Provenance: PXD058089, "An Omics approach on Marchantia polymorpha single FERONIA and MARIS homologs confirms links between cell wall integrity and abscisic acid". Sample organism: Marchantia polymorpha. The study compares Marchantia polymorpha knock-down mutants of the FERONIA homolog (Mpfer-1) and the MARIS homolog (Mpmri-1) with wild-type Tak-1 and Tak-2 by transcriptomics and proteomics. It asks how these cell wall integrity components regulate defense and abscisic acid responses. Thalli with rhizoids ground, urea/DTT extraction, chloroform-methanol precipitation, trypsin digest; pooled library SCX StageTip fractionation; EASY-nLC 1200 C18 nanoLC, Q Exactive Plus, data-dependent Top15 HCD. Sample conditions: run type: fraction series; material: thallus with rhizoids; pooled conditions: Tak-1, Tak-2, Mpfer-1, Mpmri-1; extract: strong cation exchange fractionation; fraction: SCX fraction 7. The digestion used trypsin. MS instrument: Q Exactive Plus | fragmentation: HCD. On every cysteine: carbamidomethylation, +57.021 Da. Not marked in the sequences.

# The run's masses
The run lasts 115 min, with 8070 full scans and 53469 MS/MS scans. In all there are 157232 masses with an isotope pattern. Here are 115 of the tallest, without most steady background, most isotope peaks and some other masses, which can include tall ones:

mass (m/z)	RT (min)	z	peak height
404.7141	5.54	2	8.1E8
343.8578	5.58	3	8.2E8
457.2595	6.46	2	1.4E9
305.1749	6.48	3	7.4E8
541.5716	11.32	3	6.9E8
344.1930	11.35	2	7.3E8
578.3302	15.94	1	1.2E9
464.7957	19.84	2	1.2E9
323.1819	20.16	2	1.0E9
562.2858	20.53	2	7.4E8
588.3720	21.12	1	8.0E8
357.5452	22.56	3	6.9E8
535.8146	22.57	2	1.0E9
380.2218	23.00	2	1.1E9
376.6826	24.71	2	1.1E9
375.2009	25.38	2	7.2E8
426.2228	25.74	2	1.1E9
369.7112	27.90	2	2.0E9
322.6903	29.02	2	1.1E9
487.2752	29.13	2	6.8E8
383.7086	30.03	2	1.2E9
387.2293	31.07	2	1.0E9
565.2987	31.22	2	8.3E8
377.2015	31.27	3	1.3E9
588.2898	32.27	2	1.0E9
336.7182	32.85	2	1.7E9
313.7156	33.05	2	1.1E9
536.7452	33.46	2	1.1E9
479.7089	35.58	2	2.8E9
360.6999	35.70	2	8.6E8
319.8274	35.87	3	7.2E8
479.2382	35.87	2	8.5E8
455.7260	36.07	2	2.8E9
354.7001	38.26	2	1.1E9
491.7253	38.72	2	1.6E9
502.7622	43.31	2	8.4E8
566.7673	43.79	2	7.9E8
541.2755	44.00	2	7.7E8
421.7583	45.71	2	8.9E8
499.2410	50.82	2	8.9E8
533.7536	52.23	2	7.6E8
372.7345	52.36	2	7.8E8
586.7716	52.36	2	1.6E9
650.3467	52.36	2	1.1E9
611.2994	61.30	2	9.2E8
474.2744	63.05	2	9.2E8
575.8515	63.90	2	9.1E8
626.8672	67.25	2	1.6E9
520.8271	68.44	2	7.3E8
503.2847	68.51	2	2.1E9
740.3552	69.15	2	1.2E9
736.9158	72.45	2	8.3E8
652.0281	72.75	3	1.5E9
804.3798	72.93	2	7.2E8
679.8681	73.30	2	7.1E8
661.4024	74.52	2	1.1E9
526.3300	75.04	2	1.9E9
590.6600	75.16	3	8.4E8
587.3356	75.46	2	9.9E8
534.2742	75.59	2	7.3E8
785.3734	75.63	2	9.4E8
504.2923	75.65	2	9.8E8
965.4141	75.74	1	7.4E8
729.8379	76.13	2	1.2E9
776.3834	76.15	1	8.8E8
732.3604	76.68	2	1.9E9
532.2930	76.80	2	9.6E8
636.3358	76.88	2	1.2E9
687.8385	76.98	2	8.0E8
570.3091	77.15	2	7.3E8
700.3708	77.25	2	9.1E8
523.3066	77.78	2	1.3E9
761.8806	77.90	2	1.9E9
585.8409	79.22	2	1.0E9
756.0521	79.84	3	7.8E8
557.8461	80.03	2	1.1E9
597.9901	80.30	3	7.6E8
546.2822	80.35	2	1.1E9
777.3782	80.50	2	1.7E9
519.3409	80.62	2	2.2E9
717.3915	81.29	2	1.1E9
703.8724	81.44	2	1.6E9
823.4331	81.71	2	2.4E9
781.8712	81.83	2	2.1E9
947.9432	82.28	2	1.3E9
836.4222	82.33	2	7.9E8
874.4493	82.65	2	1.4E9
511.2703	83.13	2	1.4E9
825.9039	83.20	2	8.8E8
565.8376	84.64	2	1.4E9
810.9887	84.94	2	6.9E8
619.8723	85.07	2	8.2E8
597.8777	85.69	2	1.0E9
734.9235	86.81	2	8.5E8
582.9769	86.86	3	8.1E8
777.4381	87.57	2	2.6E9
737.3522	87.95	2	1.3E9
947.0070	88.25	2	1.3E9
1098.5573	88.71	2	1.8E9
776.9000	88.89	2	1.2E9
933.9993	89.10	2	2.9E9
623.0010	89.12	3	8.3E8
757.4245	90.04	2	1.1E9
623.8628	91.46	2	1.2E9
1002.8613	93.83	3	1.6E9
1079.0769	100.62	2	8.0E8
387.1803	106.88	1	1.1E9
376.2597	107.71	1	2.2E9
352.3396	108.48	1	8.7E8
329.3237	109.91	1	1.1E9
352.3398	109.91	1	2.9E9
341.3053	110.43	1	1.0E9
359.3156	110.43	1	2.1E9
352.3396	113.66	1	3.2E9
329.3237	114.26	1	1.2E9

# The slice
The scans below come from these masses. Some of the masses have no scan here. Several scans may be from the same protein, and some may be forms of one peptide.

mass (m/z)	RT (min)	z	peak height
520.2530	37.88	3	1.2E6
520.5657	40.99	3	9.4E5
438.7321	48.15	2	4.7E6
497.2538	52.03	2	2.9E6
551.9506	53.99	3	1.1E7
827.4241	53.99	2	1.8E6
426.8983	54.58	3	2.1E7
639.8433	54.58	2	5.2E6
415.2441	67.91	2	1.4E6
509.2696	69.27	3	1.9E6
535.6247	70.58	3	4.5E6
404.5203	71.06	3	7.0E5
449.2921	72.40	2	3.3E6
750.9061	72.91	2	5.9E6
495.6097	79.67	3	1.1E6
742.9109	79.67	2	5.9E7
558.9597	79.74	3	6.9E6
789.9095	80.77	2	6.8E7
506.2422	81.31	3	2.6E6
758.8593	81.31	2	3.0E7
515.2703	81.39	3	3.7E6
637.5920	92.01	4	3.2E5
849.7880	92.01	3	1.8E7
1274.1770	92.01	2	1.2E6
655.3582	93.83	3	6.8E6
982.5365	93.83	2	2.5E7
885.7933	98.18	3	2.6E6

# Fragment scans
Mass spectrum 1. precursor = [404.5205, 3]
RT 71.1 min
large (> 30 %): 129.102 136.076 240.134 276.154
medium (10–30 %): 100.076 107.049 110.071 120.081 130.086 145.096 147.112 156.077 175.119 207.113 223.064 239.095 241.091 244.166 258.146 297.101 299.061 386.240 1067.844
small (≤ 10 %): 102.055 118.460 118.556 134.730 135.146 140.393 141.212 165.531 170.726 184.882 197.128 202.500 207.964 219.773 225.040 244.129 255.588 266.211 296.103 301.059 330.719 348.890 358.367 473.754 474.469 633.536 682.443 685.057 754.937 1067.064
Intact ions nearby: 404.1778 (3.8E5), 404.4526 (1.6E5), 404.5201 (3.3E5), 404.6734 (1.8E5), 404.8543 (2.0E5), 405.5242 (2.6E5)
Potential peptides: no reliable match

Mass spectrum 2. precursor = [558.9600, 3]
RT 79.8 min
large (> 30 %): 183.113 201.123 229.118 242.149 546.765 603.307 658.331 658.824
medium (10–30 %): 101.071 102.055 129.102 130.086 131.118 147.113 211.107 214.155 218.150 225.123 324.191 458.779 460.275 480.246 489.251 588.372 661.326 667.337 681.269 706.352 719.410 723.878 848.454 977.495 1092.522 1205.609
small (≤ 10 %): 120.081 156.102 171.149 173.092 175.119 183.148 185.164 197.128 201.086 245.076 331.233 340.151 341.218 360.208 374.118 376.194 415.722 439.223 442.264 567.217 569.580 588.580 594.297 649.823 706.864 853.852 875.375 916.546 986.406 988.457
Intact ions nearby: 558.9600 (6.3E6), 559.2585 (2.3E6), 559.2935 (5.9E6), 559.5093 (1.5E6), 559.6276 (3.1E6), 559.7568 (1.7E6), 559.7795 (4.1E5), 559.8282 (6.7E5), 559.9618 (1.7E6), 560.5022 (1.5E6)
Potential peptides:
- EVLQLDEEMKELAK (99%)
Fragment annotation: 101.071: immonium Q; 102.055: a_1; 129.102: y_1-H2O; 130.086: y_1-NH3; 147.113: y_1; 201.123: a_2; 211.107: b_2-H2O; 214.155: internal LQ-CO; 218.150: y_2; 229.118: b_2; 242.149: internal LQ; 245.076: internal DE; 324.191: b_3-H2O; 331.233: y_3; 341.218: internal VLQ; 360.208: y_6^2; 374.118: internal DEE; 415.722: y_7-H2O^2; 442.264: y_4-H2O; 460.275: y_4; 480.246: y_8-H2O^2; 489.251: y_8^2; 546.765: y_9^2; 588.372: y_5; 594.297: y_10-H2O^2; 603.307: y_10^2; 658.331: y_11-H2O^2; 658.824: y_11-NH3^2; 667.337: y_11^2; 719.410: y_6; 723.878: y_12^2; 848.454: y_7; 977.495: y_8; 1092.522: y_9; 1205.609: y_10

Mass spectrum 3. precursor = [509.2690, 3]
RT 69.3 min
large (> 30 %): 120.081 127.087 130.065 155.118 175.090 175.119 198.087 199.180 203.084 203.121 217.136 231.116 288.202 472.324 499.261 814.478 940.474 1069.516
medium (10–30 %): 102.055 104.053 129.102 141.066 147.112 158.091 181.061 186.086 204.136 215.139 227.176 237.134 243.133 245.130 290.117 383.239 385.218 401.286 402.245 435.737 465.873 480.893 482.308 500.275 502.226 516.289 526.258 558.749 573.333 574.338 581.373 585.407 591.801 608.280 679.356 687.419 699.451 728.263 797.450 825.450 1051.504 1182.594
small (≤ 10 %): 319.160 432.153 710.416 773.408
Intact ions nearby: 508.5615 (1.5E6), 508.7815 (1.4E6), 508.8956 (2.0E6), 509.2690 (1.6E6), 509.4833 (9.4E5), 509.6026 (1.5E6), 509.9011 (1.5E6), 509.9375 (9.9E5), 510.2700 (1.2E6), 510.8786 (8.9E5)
Potential peptides:
- VMIIEDDEVVHVK (99%)
Fragment annotation: 102.055: immonium E; 104.053: immonium M; 129.102: y_1-H2O; 147.112: y_1; 203.121: a_2; 231.116: b_2; 383.239: y_3; 482.308: y_4; 526.258: y_9-H2O^2; 581.373: y_5; 591.801: y_10^2; 710.416: y_6; 825.450: y_7; 940.474: y_8; 1051.504: y_9-H2O; 1069.516: y_9; 1182.594: y_10

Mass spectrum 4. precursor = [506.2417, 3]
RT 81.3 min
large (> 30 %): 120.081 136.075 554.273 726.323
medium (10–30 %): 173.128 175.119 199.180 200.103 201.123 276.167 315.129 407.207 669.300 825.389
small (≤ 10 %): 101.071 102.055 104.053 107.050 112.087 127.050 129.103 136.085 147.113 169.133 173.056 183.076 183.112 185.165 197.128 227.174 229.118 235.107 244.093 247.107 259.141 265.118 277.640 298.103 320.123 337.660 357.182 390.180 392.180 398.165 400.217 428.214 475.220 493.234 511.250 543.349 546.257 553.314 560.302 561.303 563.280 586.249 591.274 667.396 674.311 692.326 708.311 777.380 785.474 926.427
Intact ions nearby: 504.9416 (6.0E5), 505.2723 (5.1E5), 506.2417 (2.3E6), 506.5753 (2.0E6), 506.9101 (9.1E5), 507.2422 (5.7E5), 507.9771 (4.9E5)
Potential peptides:
- AQDLYTVGDFMTR (99%)
Fragment annotation: 101.071: immonium Q; 104.053: immonium M; 112.087: immonium R-NH3; 120.081: immonium F; 136.075: immonium Y; 173.056: internal GD; 173.128: internal TV-CO; 175.119: y_1; 183.076: b_2-NH3; 183.112: internal TV-H2O; 200.103: b_2; 201.123: internal TV; 229.118: internal DL; 244.093: internal QD; 247.107: internal YT-H2O; 259.141: y_2-NH3; 265.118: internal YT; 276.167: y_2; 277.640: y_4^2; 298.103: b_3-NH3; 315.129: b_3; 320.123: internal GDF; 390.180: y_3-NH3; 392.180: internal DLY; 400.217: a_4; 407.207: y_3; 428.214: b_4; 554.273: y_4; 563.280: a_5; 591.274: b_5; 669.300: y_5; 674.311: b_6-H2O; 692.326: b_6; 708.311: y_6-H2O; 726.323: y_6; 825.389: y_7; 926.427: y_8

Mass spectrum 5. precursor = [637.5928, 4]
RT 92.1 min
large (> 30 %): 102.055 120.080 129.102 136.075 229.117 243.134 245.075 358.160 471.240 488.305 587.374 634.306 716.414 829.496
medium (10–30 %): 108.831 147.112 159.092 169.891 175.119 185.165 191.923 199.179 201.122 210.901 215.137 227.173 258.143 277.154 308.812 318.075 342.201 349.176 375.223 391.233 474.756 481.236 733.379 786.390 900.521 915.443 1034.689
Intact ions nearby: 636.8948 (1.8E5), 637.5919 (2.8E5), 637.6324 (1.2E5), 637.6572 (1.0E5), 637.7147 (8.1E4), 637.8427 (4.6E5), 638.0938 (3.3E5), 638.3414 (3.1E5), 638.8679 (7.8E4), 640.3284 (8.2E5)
Potential peptides:
- LDELYVAKPSTSVDEALEVLVEK (99%)
Fragment annotation: 102.055: immonium E; 129.102: y_1-H2O; 136.075: immonium Y; 147.112: y_1; 201.122: a_2; 215.137: internal EL-CO; 229.117: b_2; 243.134: internal EL; 245.075: internal DE; 258.143: y_2-H2O; 277.154: internal LY; 342.201: internal LEV; 358.160: b_3; 375.223: y_3; 471.240: b_4; 488.305: y_4; 587.374: y_5; 634.306: b_5; 716.414: y_6; 733.379: b_6; 786.390: b_7-H2O; 829.496: y_7

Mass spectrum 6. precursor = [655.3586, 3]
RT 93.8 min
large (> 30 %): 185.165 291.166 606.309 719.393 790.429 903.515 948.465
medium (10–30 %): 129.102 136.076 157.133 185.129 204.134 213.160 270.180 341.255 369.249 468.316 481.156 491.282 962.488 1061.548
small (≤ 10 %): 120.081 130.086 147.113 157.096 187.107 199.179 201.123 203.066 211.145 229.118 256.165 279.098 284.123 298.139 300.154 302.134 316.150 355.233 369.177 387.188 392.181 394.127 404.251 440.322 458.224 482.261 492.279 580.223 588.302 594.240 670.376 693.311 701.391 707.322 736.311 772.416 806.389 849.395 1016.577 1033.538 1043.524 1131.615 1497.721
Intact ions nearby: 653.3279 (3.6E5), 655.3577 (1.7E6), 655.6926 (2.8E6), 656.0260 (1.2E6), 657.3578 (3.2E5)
Potential peptides:
- LVGVVSDYDLLALDSISGK (99%)
Fragment annotation: 129.102: y_1-H2O; 130.086: y_1-NH3; 136.076: immonium Y; 147.113: y_1; 157.096: internal VG; 157.133: internal LA-CO; 185.129: internal LA; 185.165: a_2; 187.107: y_2-NH3; 201.123: internal SI; 203.066: internal SD; 204.134: y_2; 213.160: b_2; 229.118: internal DL; 256.165: internal VGV; 270.180: b_3; 279.098: internal DY; 284.123: internal VSD-H2O; 291.166: y_3; 298.139: internal LDS-H2O; 300.154: internal ALD; 302.134: internal VSD; 316.150: internal LDS; 341.255: a_4; 355.233: internal VGVV; 369.249: b_4; 387.188: internal ALDS; 392.181: internal YDL; 394.127: internal DYD; 404.251: y_4; 440.322: a_5; 468.316: b_5; 481.156: internal SDYD; 491.282: y_5; 588.302: y_6-H2O; 606.309: y_6; 670.376: b_7; 719.393: y_7; 772.416: y_8-H2O; 790.429: y_8; 903.515: y_9; 948.465: b_9; 1061.548: b_10; 1131.615: y_11

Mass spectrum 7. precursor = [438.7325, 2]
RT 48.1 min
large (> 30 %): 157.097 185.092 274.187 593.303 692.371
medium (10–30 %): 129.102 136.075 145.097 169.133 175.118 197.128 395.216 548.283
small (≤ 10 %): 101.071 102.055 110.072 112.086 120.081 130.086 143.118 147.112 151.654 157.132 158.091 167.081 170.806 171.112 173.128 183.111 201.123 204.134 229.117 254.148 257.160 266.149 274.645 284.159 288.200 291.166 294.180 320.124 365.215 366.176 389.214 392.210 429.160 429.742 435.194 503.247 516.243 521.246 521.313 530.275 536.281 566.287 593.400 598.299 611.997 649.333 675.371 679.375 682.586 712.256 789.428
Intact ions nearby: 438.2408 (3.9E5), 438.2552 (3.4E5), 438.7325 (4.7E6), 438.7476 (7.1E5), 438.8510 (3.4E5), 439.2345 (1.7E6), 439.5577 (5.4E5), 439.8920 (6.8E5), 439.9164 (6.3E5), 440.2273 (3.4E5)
Potential peptides:
- SPVAAFER (40%)
Fragment annotation: 102.055: immonium E; 112.086: immonium R-NH3; 120.081: immonium F; 143.118: internal VA-CO; 157.097: a_2; 158.091: y_1-NH3; 167.081: b_2-H2O; 169.133: internal PV-CO; 171.112: internal VA; 175.118: y_1; 185.092: b_2; 197.128: internal PV; 266.149: b_3-H2O; 284.159: b_3; 395.216: y_7^2; 593.303: y_5; 692.371: y_6; 789.428: y_7

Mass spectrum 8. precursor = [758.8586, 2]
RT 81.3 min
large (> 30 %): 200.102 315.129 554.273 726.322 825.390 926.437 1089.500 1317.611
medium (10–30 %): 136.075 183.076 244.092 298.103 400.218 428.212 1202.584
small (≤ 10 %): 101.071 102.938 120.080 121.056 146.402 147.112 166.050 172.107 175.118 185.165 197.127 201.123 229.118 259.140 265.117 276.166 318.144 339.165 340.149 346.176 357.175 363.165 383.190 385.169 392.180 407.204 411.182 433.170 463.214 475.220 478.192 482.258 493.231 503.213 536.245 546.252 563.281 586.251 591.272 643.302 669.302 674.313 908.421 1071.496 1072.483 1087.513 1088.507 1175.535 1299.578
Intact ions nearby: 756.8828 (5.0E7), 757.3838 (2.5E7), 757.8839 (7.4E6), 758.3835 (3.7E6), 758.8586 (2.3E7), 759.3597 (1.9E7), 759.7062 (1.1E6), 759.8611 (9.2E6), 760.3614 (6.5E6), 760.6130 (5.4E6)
Same neutral mass as scan 4, in a different charge state and at about the same time. Recurring here: that scan's y_1, y_2, y_3, y_4, y_5, y_6, y_7 and y_8.
Potential peptides:
- AQDLYTVGDFMTR (99%)
Fragment annotation: 101.071: immonium Q; 120.080: immonium F; 136.075: immonium Y; 172.107: a_2; 175.118: y_1; 183.076: b_2-NH3; 200.102: b_2; 201.123: internal TV; 229.118: internal DL; 244.092: internal QD; 259.140: y_2-NH3; 265.117: internal YT; 276.166: y_2; 298.103: b_3-NH3; 315.129: b_3; 357.175: internal QDL; 392.180: internal DLY; 400.218: a_4; 407.204: y_3; 411.182: b_4-NH3; 428.212: b_4; 493.231: internal DLYT; 536.245: y_9-H2O^2; 554.273: y_4; 563.281: a_5; 591.272: b_5; 669.302: y_5; 674.313: b_6-H2O; 726.322: y_6; 825.390: y_7; 908.421: y_8-H2O; 926.437: y_8; 1071.496: y_9-H2O; 1072.483: y_9-NH3; 1089.500: y_9; 1202.584: y_10; 1317.611: y_11

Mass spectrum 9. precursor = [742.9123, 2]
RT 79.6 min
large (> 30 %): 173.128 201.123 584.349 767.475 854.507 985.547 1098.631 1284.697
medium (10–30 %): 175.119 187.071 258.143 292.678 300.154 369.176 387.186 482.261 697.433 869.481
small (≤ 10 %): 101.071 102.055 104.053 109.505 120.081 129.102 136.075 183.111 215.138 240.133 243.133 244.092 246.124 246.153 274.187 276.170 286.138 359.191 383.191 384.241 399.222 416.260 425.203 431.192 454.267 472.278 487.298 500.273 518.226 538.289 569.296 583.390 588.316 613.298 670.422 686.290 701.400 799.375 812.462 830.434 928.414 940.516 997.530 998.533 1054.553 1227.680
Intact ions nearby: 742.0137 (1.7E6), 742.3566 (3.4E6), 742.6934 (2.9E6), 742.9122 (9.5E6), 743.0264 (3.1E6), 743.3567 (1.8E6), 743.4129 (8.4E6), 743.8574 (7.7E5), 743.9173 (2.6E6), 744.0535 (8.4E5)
Potential peptides:
- TVGELMSPSPLVVR (99%)
Fragment annotation: 102.055: immonium E; 104.053: immonium M; 173.128: a_2; 175.119: y_1; 183.111: b_2-H2O; 187.071: internal GE; 201.123: b_2; 215.138: internal EL-CO; 240.133: b_3-H2O; 243.133: internal EL; 258.143: b_3; 274.187: y_2; 286.138: internal VGE; 300.154: internal GEL; 359.191: a_4; 369.176: b_4-H2O; 384.241: y_7^2; 387.186: b_4; 399.222: internal VGEL; 431.192: internal GELM; 472.278: a_5; 482.261: b_5-H2O; 500.273: b_5; 583.390: y_5; 613.298: b_6-H2O; 670.422: y_6; 767.475: y_7; 854.507: y_8; 985.547: y_9; 1098.631: y_10; 1227.680: y_11; 1284.697: y_12

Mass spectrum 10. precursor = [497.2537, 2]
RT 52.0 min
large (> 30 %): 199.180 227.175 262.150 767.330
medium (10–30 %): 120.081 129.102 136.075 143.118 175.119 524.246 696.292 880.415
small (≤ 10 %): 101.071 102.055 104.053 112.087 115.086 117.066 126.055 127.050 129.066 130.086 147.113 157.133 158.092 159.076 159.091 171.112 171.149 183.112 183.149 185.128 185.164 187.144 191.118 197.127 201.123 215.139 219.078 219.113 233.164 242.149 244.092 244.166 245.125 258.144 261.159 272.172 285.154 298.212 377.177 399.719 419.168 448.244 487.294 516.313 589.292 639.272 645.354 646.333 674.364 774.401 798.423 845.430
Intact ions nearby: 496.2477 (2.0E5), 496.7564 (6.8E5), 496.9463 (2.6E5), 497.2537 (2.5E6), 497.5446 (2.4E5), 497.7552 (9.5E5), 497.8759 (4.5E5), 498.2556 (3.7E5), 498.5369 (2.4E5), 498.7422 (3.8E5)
Potential peptides:
- LLAGDFDSR (99%)
Fragment annotation: 101.071: internal AG-CO; 112.087: immonium R-NH3; 120.081: immonium F; 129.066: internal AG; 157.133: internal LA-CO; 158.092: y_1-NH3; 175.119: y_1; 185.128: internal LA; 199.180: a_2; 227.175: b_2; 242.149: internal LAG; 244.092: internal AGD; 245.125: y_2-NH3; 262.150: y_2; 298.212: b_3; 377.177: y_3; 524.246: y_4; 639.272: y_5; 696.292: y_6; 767.330: y_7; 880.415: y_8

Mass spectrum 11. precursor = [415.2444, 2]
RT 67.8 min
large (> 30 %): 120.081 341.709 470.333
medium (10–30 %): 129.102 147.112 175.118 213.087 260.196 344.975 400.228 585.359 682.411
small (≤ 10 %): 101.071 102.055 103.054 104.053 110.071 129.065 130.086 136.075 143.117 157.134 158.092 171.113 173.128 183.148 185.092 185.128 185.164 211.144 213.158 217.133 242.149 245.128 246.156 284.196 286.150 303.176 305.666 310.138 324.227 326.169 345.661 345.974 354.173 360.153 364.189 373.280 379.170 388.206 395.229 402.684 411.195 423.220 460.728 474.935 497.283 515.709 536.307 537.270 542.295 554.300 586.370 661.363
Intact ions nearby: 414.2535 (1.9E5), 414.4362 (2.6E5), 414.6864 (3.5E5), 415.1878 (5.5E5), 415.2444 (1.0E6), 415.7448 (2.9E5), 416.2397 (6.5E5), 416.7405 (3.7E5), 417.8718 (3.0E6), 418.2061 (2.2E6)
Potential peptides:
- FPDPILK (99%)
Fragment annotation: 120.081: immonium F; 129.102: y_1-H2O; 130.086: y_1-NH3; 147.112: y_1; 183.148: internal PI-CO; 185.092: internal PD-CO; 211.144: internal PI; 213.087: internal PD; 217.133: a_2; 245.128: b_2; 260.196: y_2; 310.138: internal PDP; 324.227: internal PIL; 326.169: internal DPI; 341.709: y_6^2; 360.153: b_3; 373.280: y_3; 423.220: internal PDPI; 470.333: y_4; 536.307: internal PDPIL; 585.359: y_5; 682.411: y_6

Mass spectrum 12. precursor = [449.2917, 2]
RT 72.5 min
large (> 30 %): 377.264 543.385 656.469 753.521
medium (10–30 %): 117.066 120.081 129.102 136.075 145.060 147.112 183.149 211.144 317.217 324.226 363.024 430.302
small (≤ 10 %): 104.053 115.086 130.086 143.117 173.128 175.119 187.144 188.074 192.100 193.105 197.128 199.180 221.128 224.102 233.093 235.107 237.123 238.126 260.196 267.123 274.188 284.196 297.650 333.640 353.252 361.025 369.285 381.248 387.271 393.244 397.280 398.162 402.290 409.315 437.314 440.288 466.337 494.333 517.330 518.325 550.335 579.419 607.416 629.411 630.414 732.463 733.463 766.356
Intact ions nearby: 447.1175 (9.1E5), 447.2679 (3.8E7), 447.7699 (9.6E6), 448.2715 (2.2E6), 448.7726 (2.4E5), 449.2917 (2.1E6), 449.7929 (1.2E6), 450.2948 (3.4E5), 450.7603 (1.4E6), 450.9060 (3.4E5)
Potential peptides:
- GSPLLIGIK (99%)
Fragment annotation: 117.066: a_2; 129.102: y_1-H2O; 130.086: y_1-NH3; 145.060: b_2; 147.112: y_1; 183.149: internal PL-CO; 211.144: internal PL; 224.102: b_3-H2O; 260.196: y_2; 284.196: internal LIG; 317.217: y_3; 324.226: internal PLL; 377.264: y_7^2; 397.280: internal LLIG; 430.302: y_4; 437.314: internal PLLI; 440.288: p-H2O^2; 494.333: internal PLLIG; 543.385: y_5; 607.416: internal PLLIGI; 656.469: y_6; 733.463: b_8-H2O; 753.521: y_7

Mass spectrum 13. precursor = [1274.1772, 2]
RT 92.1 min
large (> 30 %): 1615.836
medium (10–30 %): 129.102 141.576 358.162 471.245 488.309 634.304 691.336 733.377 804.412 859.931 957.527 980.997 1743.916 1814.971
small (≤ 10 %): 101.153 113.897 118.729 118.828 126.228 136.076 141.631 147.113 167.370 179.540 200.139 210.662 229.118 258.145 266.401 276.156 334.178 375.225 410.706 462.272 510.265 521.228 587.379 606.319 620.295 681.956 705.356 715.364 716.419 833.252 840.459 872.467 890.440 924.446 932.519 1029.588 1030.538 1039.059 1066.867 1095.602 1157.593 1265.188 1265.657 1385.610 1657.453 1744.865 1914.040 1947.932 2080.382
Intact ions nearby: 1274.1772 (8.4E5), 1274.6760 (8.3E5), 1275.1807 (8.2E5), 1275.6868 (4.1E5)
Same neutral mass as scan 5, in a different charge state and at about the same time. Shared peaks include scan 5's b_4, b_5, b_6, y_1, y_3, y_4, y_5 and y_6.
Potential peptides:
- LDELYVAKPSTSVDEALEVLVEK (99%)
Fragment annotation: 129.102: y_1-H2O; 136.076: immonium Y; 147.113: y_1; 200.139: internal AK; 229.118: b_2; 258.145: y_2-H2O; 276.156: y_2; 334.178: internal YVA; 358.162: b_3; 375.225: y_3; 462.272: internal YVAK; 471.245: b_4; 488.309: y_4; 521.228: internal DELY; 587.379: y_5; 606.319: a_5; 634.304: b_5; 715.364: b_6-H2O; 716.419: y_6; 733.377: b_6; 804.412: b_7; 859.931: b_16^2; 872.467: y_16^2; 932.519: b_8; 957.527: y_18^2; 980.997: b_18^2; 1029.588: y_9; 1030.538: b_19^2; 1039.059: y_19^2; 1095.602: y_20^2; 1265.188: p-H2O^2; 1265.657: p-NH3^2; 1615.836: y_15; 1743.916: y_16; 1814.971: y_17; 1914.040: y_18

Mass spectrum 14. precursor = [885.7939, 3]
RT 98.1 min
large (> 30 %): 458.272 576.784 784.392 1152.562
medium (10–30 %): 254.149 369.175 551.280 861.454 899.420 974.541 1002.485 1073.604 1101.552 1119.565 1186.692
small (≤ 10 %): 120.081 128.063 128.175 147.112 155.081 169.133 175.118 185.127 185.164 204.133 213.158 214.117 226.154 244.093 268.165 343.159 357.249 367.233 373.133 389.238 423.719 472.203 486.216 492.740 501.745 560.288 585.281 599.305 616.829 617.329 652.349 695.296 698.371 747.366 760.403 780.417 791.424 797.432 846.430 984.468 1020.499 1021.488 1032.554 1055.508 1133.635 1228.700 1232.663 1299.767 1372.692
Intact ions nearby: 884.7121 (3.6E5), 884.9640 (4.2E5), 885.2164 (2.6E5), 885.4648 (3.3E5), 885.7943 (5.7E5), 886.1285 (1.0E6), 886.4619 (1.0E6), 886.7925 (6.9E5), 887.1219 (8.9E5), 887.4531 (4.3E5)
Potential peptides:
- VLGDQSFVSSVLASLPGVDPNDPSVR (90%)
Fragment annotation: 120.081: immonium F; 155.081: internal PG; 175.118: y_1; 185.127: internal LA; 185.164: a_2; 213.158: b_2; 244.093: internal DQ; 254.149: internal PGV; 268.165: internal LPG; 367.233: internal LPGV; 369.175: internal PGVD; 458.272: y_4; 576.784: y_11^2; 747.366: b_7; 784.392: y_7; 846.430: b_8; 899.420: y_8; 1002.485: b_10-H2O; 1020.499: b_10; 1055.508: y_10; 1101.552: b_11-H2O; 1119.565: b_11; 1152.562: y_11

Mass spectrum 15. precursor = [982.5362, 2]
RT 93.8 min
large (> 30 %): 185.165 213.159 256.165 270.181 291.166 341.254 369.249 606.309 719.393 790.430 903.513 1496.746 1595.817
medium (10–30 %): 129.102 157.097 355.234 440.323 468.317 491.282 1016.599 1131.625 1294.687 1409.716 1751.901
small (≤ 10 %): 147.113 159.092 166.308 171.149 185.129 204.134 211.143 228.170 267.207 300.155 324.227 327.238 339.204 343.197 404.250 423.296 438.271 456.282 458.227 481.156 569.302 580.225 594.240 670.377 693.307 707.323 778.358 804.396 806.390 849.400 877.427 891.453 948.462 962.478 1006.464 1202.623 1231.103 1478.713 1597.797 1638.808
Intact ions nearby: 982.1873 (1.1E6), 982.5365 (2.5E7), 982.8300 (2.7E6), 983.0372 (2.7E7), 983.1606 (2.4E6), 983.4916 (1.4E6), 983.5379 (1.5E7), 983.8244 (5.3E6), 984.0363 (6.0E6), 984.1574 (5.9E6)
Same neutral mass as scan 6, in a different charge state and at about the same time. The peaks in common include that scan's y_3, y_4, y_5, y_6, y_7, y_8, y_9 and y_11.
Potential peptides:
- LVGVVSDYDLLALDSISGK (99%)
Fragment annotation: 129.102: y_1-H2O; 147.113: y_1; 157.097: internal VG; 185.129: internal LA; 185.165: a_2; 204.134: y_2; 213.159: b_2; 256.165: internal VGV; 270.181: b_3; 291.166: y_3; 300.155: internal ALD; 341.254: a_4; 343.197: internal GVVS; 355.234: internal VGVV; 369.249: b_4; 404.250: y_4; 440.323: a_5; 468.317: b_5; 481.156: internal SDYD; 491.282: y_5; 606.309: y_6; 670.377: b_7; 719.393: y_7; 790.430: y_8; 903.513: y_9; 948.462: b_9; 1016.599: y_10; 1131.625: y_11; 1294.687: y_12; 1409.716: y_13; 1496.746: y_14; 1595.817: y_15; 1751.901: y_17

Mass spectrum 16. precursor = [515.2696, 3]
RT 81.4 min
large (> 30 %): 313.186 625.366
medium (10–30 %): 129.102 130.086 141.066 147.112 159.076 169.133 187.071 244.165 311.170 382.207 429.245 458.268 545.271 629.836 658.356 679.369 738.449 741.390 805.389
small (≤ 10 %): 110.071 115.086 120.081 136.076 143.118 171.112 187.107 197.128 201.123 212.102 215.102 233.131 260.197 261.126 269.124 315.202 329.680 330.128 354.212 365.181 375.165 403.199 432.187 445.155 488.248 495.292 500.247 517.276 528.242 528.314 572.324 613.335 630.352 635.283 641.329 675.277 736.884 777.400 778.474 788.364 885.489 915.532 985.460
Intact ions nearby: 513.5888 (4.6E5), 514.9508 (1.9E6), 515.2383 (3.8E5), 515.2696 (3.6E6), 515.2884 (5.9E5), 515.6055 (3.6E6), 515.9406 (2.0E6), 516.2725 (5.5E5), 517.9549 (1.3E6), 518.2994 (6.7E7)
Potential peptides:
- ADVDDIHEYLLLK (99%)
Fragment annotation: 110.071: immonium H; 129.102: y_1-H2O; 130.086: y_1-NH3; 136.076: immonium Y; 147.112: y_1; 159.076: a_2; 187.071: b_2; 260.197: y_2; 458.268: y_7^2; 572.324: y_9^2; 629.836: y_10^2; 679.369: y_11^2; 736.884: y_12^2; 778.474: y_6; 915.532: y_7
Likely interfering peptide: LGPNYLM[+15.9949]LPVNAPK/3 at m/z 514.95, with 171.112: b_2; 244.165: y_2; 315.202: y_3; 382.207: b_4; 429.245: y_4; 528.314: y_5; 545.271: b_5; 625.366: y_6; 658.356: b_6; 738.449: y_7; 805.389: b_7; 885.489: y_8

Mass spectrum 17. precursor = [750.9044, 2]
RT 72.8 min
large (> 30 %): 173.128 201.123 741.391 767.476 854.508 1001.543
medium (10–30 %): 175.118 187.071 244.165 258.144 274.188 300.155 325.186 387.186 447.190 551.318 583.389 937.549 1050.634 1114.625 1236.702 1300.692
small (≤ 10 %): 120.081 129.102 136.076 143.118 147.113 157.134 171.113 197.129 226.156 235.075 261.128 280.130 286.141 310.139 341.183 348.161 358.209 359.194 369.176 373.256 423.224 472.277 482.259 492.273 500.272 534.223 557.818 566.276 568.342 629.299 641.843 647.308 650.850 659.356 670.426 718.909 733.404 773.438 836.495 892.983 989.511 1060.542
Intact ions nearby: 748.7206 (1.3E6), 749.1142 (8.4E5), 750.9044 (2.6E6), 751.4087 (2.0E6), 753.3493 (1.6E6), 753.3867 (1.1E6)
Against scan 9, the neutral mass is about 15.98 Da heavier. Recurring here: scan 9's b_4, b_5, y_1, y_2, y_5, y_6, y_7 and y_8. Shifted by that mass: scan 9's y_9 to 1001.543, y_10 to 1114.625, y_12 to 1300.692.
Potential peptides:
- TVGELM[+15.9949]SPSPLVVR (90%)
Fragment annotation: 173.128: a_2; 175.118: y_1; 187.071: internal GE; 201.123: b_2; 235.075: internal M[+15.9949]S; 258.144: b_3; 261.128: internal LM[+15.9949]; 274.188: y_2; 286.141: internal VGE; 300.155: internal GEL; 348.161: internal LM[+15.9949]S; 359.194: a_4; 369.176: b_4-H2O; 373.256: y_3; 387.186: b_4; 447.190: internal GELM[+15.9949]; 472.277: a_5; 482.259: b_5-H2O; 492.273: y_9-H2O^2; 500.272: b_5; 557.818: y_10^2; 583.389: y_5; 629.299: b_6-H2O; 641.843: y_12-H2O^2; 647.308: b_6; 650.850: y_12^2; 670.426: y_6; 718.909: p-CH4SO^2; 767.476: y_7; 836.495: y_8-H2O; 854.508: y_8; 937.549: y_9-CH4SO; 1001.543: y_9; 1050.634: y_10-CH4SO; 1114.625: y_10; 1300.692: y_12

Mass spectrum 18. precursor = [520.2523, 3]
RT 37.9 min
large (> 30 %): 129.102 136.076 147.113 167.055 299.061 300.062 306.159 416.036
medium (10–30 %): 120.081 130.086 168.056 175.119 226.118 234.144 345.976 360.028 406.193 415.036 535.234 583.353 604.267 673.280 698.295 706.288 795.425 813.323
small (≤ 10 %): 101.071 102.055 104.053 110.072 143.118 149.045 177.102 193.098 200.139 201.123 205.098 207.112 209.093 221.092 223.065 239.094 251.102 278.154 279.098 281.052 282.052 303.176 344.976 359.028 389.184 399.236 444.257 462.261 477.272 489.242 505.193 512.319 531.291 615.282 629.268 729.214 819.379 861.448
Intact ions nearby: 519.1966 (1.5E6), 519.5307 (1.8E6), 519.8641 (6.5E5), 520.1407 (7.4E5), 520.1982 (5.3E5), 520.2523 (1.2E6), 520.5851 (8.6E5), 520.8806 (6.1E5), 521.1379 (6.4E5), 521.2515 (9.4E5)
Potential peptides:
- KAQALAYDYEGDSK (99%)
Fragment annotation: 101.071: immonium Q; 102.055: immonium E; 129.102: y_1-H2O; 130.086: y_1-NH3; 136.076: immonium Y; 147.113: y_1; 200.139: b_2; 234.144: y_2; 399.236: b_4; 406.193: y_4; 512.319: b_5; 535.234: y_5; 583.353: b_6; 698.295: y_6; 813.323: y_7; 861.448: b_8

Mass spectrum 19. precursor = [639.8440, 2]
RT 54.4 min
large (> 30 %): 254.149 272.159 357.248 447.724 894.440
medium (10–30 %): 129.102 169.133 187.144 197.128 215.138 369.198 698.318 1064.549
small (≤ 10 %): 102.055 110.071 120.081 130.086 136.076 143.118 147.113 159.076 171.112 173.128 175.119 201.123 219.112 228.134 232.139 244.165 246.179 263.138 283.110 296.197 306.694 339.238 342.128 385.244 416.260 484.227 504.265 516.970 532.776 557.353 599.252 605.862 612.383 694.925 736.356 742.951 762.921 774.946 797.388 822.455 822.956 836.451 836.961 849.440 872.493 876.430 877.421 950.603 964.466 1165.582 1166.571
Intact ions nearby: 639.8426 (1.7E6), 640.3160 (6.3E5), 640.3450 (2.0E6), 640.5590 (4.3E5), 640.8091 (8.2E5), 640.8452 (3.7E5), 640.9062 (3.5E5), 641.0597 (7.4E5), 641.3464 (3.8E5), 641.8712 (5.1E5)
Potential peptides:
- ITGLPVVDDHGR (99%)
Fragment annotation: 110.071: immonium H; 143.118: internal GL-CO; 159.076: internal TG; 171.112: internal GL; 175.119: y_1; 187.144: a_2; 197.128: b_2-H2O; 215.138: b_2; 232.139: y_2; 244.165: a_3; 254.149: b_3-H2O; 272.159: b_3; 296.197: internal PVV; 357.248: a_4; 369.198: y_3; 385.244: b_4; 447.724: y_8^2; 484.227: y_4; 504.265: y_9^2; 532.776: y_10^2; 599.252: y_5; 698.318: y_6; 797.388: y_7; 876.430: y_8-H2O; 877.421: y_8-NH3; 894.440: y_8; 1064.549: y_10; 1165.582: y_11

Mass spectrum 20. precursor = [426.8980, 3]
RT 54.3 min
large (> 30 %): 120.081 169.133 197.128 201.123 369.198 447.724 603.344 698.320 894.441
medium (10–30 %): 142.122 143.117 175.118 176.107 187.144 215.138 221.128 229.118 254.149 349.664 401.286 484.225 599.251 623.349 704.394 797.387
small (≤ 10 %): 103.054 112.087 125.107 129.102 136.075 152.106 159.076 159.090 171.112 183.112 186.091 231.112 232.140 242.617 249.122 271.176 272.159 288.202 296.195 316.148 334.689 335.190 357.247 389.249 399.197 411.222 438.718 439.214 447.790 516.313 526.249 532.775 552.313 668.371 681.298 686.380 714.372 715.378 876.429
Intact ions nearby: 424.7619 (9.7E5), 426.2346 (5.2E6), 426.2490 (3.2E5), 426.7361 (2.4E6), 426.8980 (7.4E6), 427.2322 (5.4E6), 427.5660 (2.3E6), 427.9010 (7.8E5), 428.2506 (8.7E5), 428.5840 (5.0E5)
The same neutral mass as scan 19, at another charge and at about the same time. Shared peaks include that scan's y_3, y_4, y_5, y_6, y_7, y_8, y_8^2 and y_10^2.
Potential peptides:
- ITGLPVVDDHGR (99%)
Fragment annotation: 112.087: immonium R-NH3; 143.117: internal GL-CO; 159.076: internal TG; 171.112: internal GL; 175.118: y_1; 187.144: a_2; 197.128: b_2-H2O; 215.138: b_2; 232.140: y_2; 242.617: y_4^2; 254.149: b_3-H2O; 272.159: b_3; 296.195: internal PVV; 349.664: y_6^2; 369.198: y_3; 399.197: y_7^2; 411.222: internal PVVD; 438.718: y_8-H2O^2; 439.214: y_8-NH3^2; 447.724: y_8^2; 484.225: y_4; 526.249: internal PVVDD; 532.775: y_10^2; 599.251: y_5; 681.298: y_6-NH3; 698.320: y_6; 797.387: y_7; 876.429: y_8-H2O; 894.441: y_8

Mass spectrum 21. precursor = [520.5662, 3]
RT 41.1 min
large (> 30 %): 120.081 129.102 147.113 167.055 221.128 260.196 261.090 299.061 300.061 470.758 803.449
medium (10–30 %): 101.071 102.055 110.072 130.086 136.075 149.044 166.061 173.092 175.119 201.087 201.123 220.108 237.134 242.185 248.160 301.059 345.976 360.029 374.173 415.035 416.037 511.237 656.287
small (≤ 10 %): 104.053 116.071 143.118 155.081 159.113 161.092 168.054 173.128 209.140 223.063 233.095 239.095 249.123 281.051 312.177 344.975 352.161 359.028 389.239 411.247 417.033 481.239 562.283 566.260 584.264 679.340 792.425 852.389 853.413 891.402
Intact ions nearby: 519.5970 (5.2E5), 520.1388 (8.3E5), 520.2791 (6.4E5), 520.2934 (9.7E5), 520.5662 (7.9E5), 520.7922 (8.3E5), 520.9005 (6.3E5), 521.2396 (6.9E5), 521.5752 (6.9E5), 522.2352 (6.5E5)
Potential peptides:
- TFGSFEDEEKNEK (90%)
Fragment annotation: 102.055: immonium E; 120.081: immonium F; 129.102: y_1-H2O; 130.086: y_1-NH3; 147.113: y_1; 221.128: a_2; 249.123: b_2; 584.264: y_9^2; 656.287: y_11^2; 891.402: y_7
Likely interfering peptide: VHDVDLLTK/2 at m/z 520.29, with 237.134: b_2; 248.160: y_2; 352.161: b_3; 566.260: b_5; 679.340: b_6; 792.425: b_7; 803.449: y_7

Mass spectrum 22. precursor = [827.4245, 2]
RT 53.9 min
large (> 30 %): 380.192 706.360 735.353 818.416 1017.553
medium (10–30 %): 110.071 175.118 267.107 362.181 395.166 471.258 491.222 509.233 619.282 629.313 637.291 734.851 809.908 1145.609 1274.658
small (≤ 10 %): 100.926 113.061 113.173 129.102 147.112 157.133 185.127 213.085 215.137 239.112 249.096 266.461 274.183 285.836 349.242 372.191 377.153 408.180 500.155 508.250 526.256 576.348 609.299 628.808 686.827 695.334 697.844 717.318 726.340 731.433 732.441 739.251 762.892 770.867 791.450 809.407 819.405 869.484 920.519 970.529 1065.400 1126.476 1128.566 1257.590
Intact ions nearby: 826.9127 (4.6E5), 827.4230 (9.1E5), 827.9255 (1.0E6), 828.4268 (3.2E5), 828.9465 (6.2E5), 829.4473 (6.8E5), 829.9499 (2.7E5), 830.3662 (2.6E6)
Potential peptides:
- EIHEQPESLTTTLR (99%)
Fragment annotation: 110.071: immonium H; 175.118: y_1; 215.137: a_2; 239.112: internal HE-CO; 249.096: internal HE-H2O; 267.107: internal HE; 362.181: b_3-H2O; 377.153: internal HEQ-H2O; 380.192: b_3; 395.166: internal HEQ; 491.222: b_4-H2O; 508.250: internal IHEQ; 509.233: b_4; 609.299: a_5; 619.282: b_5-H2O; 629.313: y_11-NH3^2; 637.291: b_5; 697.844: y_12-NH3^2; 706.360: y_12^2; 717.318: b_6-NH3; 762.892: y_13^2; 791.450: y_7; 818.416: p-H2O^2; 1017.553: y_9; 1145.609: y_10; 1274.658: y_11

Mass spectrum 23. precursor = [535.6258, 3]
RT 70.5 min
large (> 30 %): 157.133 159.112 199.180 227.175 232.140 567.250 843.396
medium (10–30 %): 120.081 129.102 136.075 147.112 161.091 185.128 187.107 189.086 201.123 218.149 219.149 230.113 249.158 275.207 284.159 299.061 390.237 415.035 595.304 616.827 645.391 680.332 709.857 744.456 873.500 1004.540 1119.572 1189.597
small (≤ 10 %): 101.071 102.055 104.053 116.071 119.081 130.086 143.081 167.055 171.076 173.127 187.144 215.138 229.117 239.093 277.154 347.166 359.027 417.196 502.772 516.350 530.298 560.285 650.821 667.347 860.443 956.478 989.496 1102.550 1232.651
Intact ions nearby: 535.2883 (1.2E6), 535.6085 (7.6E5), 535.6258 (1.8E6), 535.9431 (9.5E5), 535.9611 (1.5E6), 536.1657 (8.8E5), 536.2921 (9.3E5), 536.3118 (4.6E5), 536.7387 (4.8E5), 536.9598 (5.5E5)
Potential peptides:
- ALSTLDMEVEQIKK (99%)
Fragment annotation: 101.071: immonium Q; 102.055: immonium E; 104.053: immonium M; 129.102: y_1-H2O; 130.086: y_1-NH3; 147.112: y_1; 157.133: a_2; 185.128: b_2; 275.207: y_2; 417.196: internal STLD; 502.772: y_8^2; 516.350: y_4; 560.285: y_9^2; 616.827: y_10^2; 645.391: y_5; 667.347: y_11^2; 744.456: y_6; 843.396: b_8-H2O; 873.500: y_7; 1004.540: y_8; 1102.550: y_9-NH3; 1119.572: y_9; 1232.651: y_10

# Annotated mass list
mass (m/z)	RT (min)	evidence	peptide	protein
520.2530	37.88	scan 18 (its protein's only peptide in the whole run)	KAQALAYDYEGDSK	Uncharacterized protein (A0A176WIC9) (rests on one peptide)
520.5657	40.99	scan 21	TFGSFEDEEKNEK	Uncharacterized protein (A0AAF6BTF9)
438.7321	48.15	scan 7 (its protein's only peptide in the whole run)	SPVAAFER (only a guess)	Uncharacterized protein (A0A176W852), if the peptide is right (rests on one peptide)
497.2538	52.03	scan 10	LLAGDFDSR	Uncharacterized protein (A0AAF6BTF9)
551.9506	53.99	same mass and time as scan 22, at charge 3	EIHEQPESLTTTLR	glutamine--fructose-6-phosphate transaminase (isomerizing) (A0A2R6W861)
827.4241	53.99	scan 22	EIHEQPESLTTTLR	glutamine--fructose-6-phosphate transaminase (isomerizing) (A0A2R6W861)
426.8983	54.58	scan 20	ITGLPVVDDHGR	CBS domain-containing protein (A0A176VRD4)
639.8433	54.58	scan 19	ITGLPVVDDHGR	CBS domain-containing protein (A0A176VRD4)
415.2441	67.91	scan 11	FPDPILK	RNA helicase (A0A176WHC2)
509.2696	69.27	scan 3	VMIIEDDEVVHVK	glutamine--fructose-6-phosphate transaminase (isomerizing) (A0A2R6W861)
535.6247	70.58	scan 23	ALSTLDMEVEQIKK	glutamine--fructose-6-phosphate transaminase (isomerizing) (A0A2R6W861)
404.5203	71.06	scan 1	unlabelled	-
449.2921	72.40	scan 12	GSPLLIGIK	glutamine--fructose-6-phosphate transaminase (isomerizing) (A0A2R6W861)
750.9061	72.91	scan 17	TVGELM[+15.9949]SPSPLVVR	CBS domain-containing protein (A0A176VRD4)
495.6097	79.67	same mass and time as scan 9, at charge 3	TVGELMSPSPLVVR	CBS domain-containing protein (A0A176VRD4)
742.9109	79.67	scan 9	TVGELMSPSPLVVR	CBS domain-containing protein (A0A176VRD4)
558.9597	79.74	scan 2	EVLQLDEEMKELAK	glutamine--fructose-6-phosphate transaminase (isomerizing) (A0A2R6W861)
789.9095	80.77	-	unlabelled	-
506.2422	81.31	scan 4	AQDLYTVGDFMTR	CBS domain-containing protein (A0A176VRD4)
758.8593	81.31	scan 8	AQDLYTVGDFMTR	CBS domain-containing protein (A0A176VRD4)
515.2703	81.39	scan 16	ADVDDIHEYLLLK	RNA helicase (A0A176WHC2)
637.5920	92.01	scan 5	LDELYVAKPSTSVDEALEVLVEK	CBS domain-containing protein (A0A176VRD4)
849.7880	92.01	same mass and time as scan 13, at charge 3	LDELYVAKPSTSVDEALEVLVEK	CBS domain-containing protein (A0A176VRD4)
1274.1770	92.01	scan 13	LDELYVAKPSTSVDEALEVLVEK	CBS domain-containing protein (A0A176VRD4)
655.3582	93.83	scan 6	LVGVVSDYDLLALDSISGK	CBS domain-containing protein (A0A176VRD4)
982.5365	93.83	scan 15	LVGVVSDYDLLALDSISGK	CBS domain-containing protein (A0A176VRD4)
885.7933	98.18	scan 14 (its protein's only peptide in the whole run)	VLGDQSFVSSVLASLPGVDPNDPSVR	26S proteasome non-ATPase regulatory subunit 4 homolog (A0AAF6BJK2) (rests on one peptide)

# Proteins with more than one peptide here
- Scans 2, 3, 12, 22 and 23: 5 peptides of glutamine--fructose-6-phosphate transaminase (isomerizing) (MARPO_0131s0027, A0A2R6W861). These scans cover residues 225-233, 273-285, 312-325, 335-348 and 530-543 of its 694 residues.
- Scans 4, 5, 6, 8, 9, 13, 15, 17, 19 and 20: 5 peptides of CBS domain-containing protein (AXG93_961s1140, A0A176VRD4). These scans cover residues 93-128, 130-160 and 192-205 of its 265 residues.
- Scans 10 and 21: 2 peptides of Uncharacterized protein (Mp_6g18530, A0AAF6BTF9). These scans cover residues 61-73 and 410-418 of its 997 residues.
- Scans 11 and 16: 2 peptides of RNA helicase (AXG93_2772s1120, A0A176WHC2). These scans cover residues 153-159 and 408-420 of its 608 residues.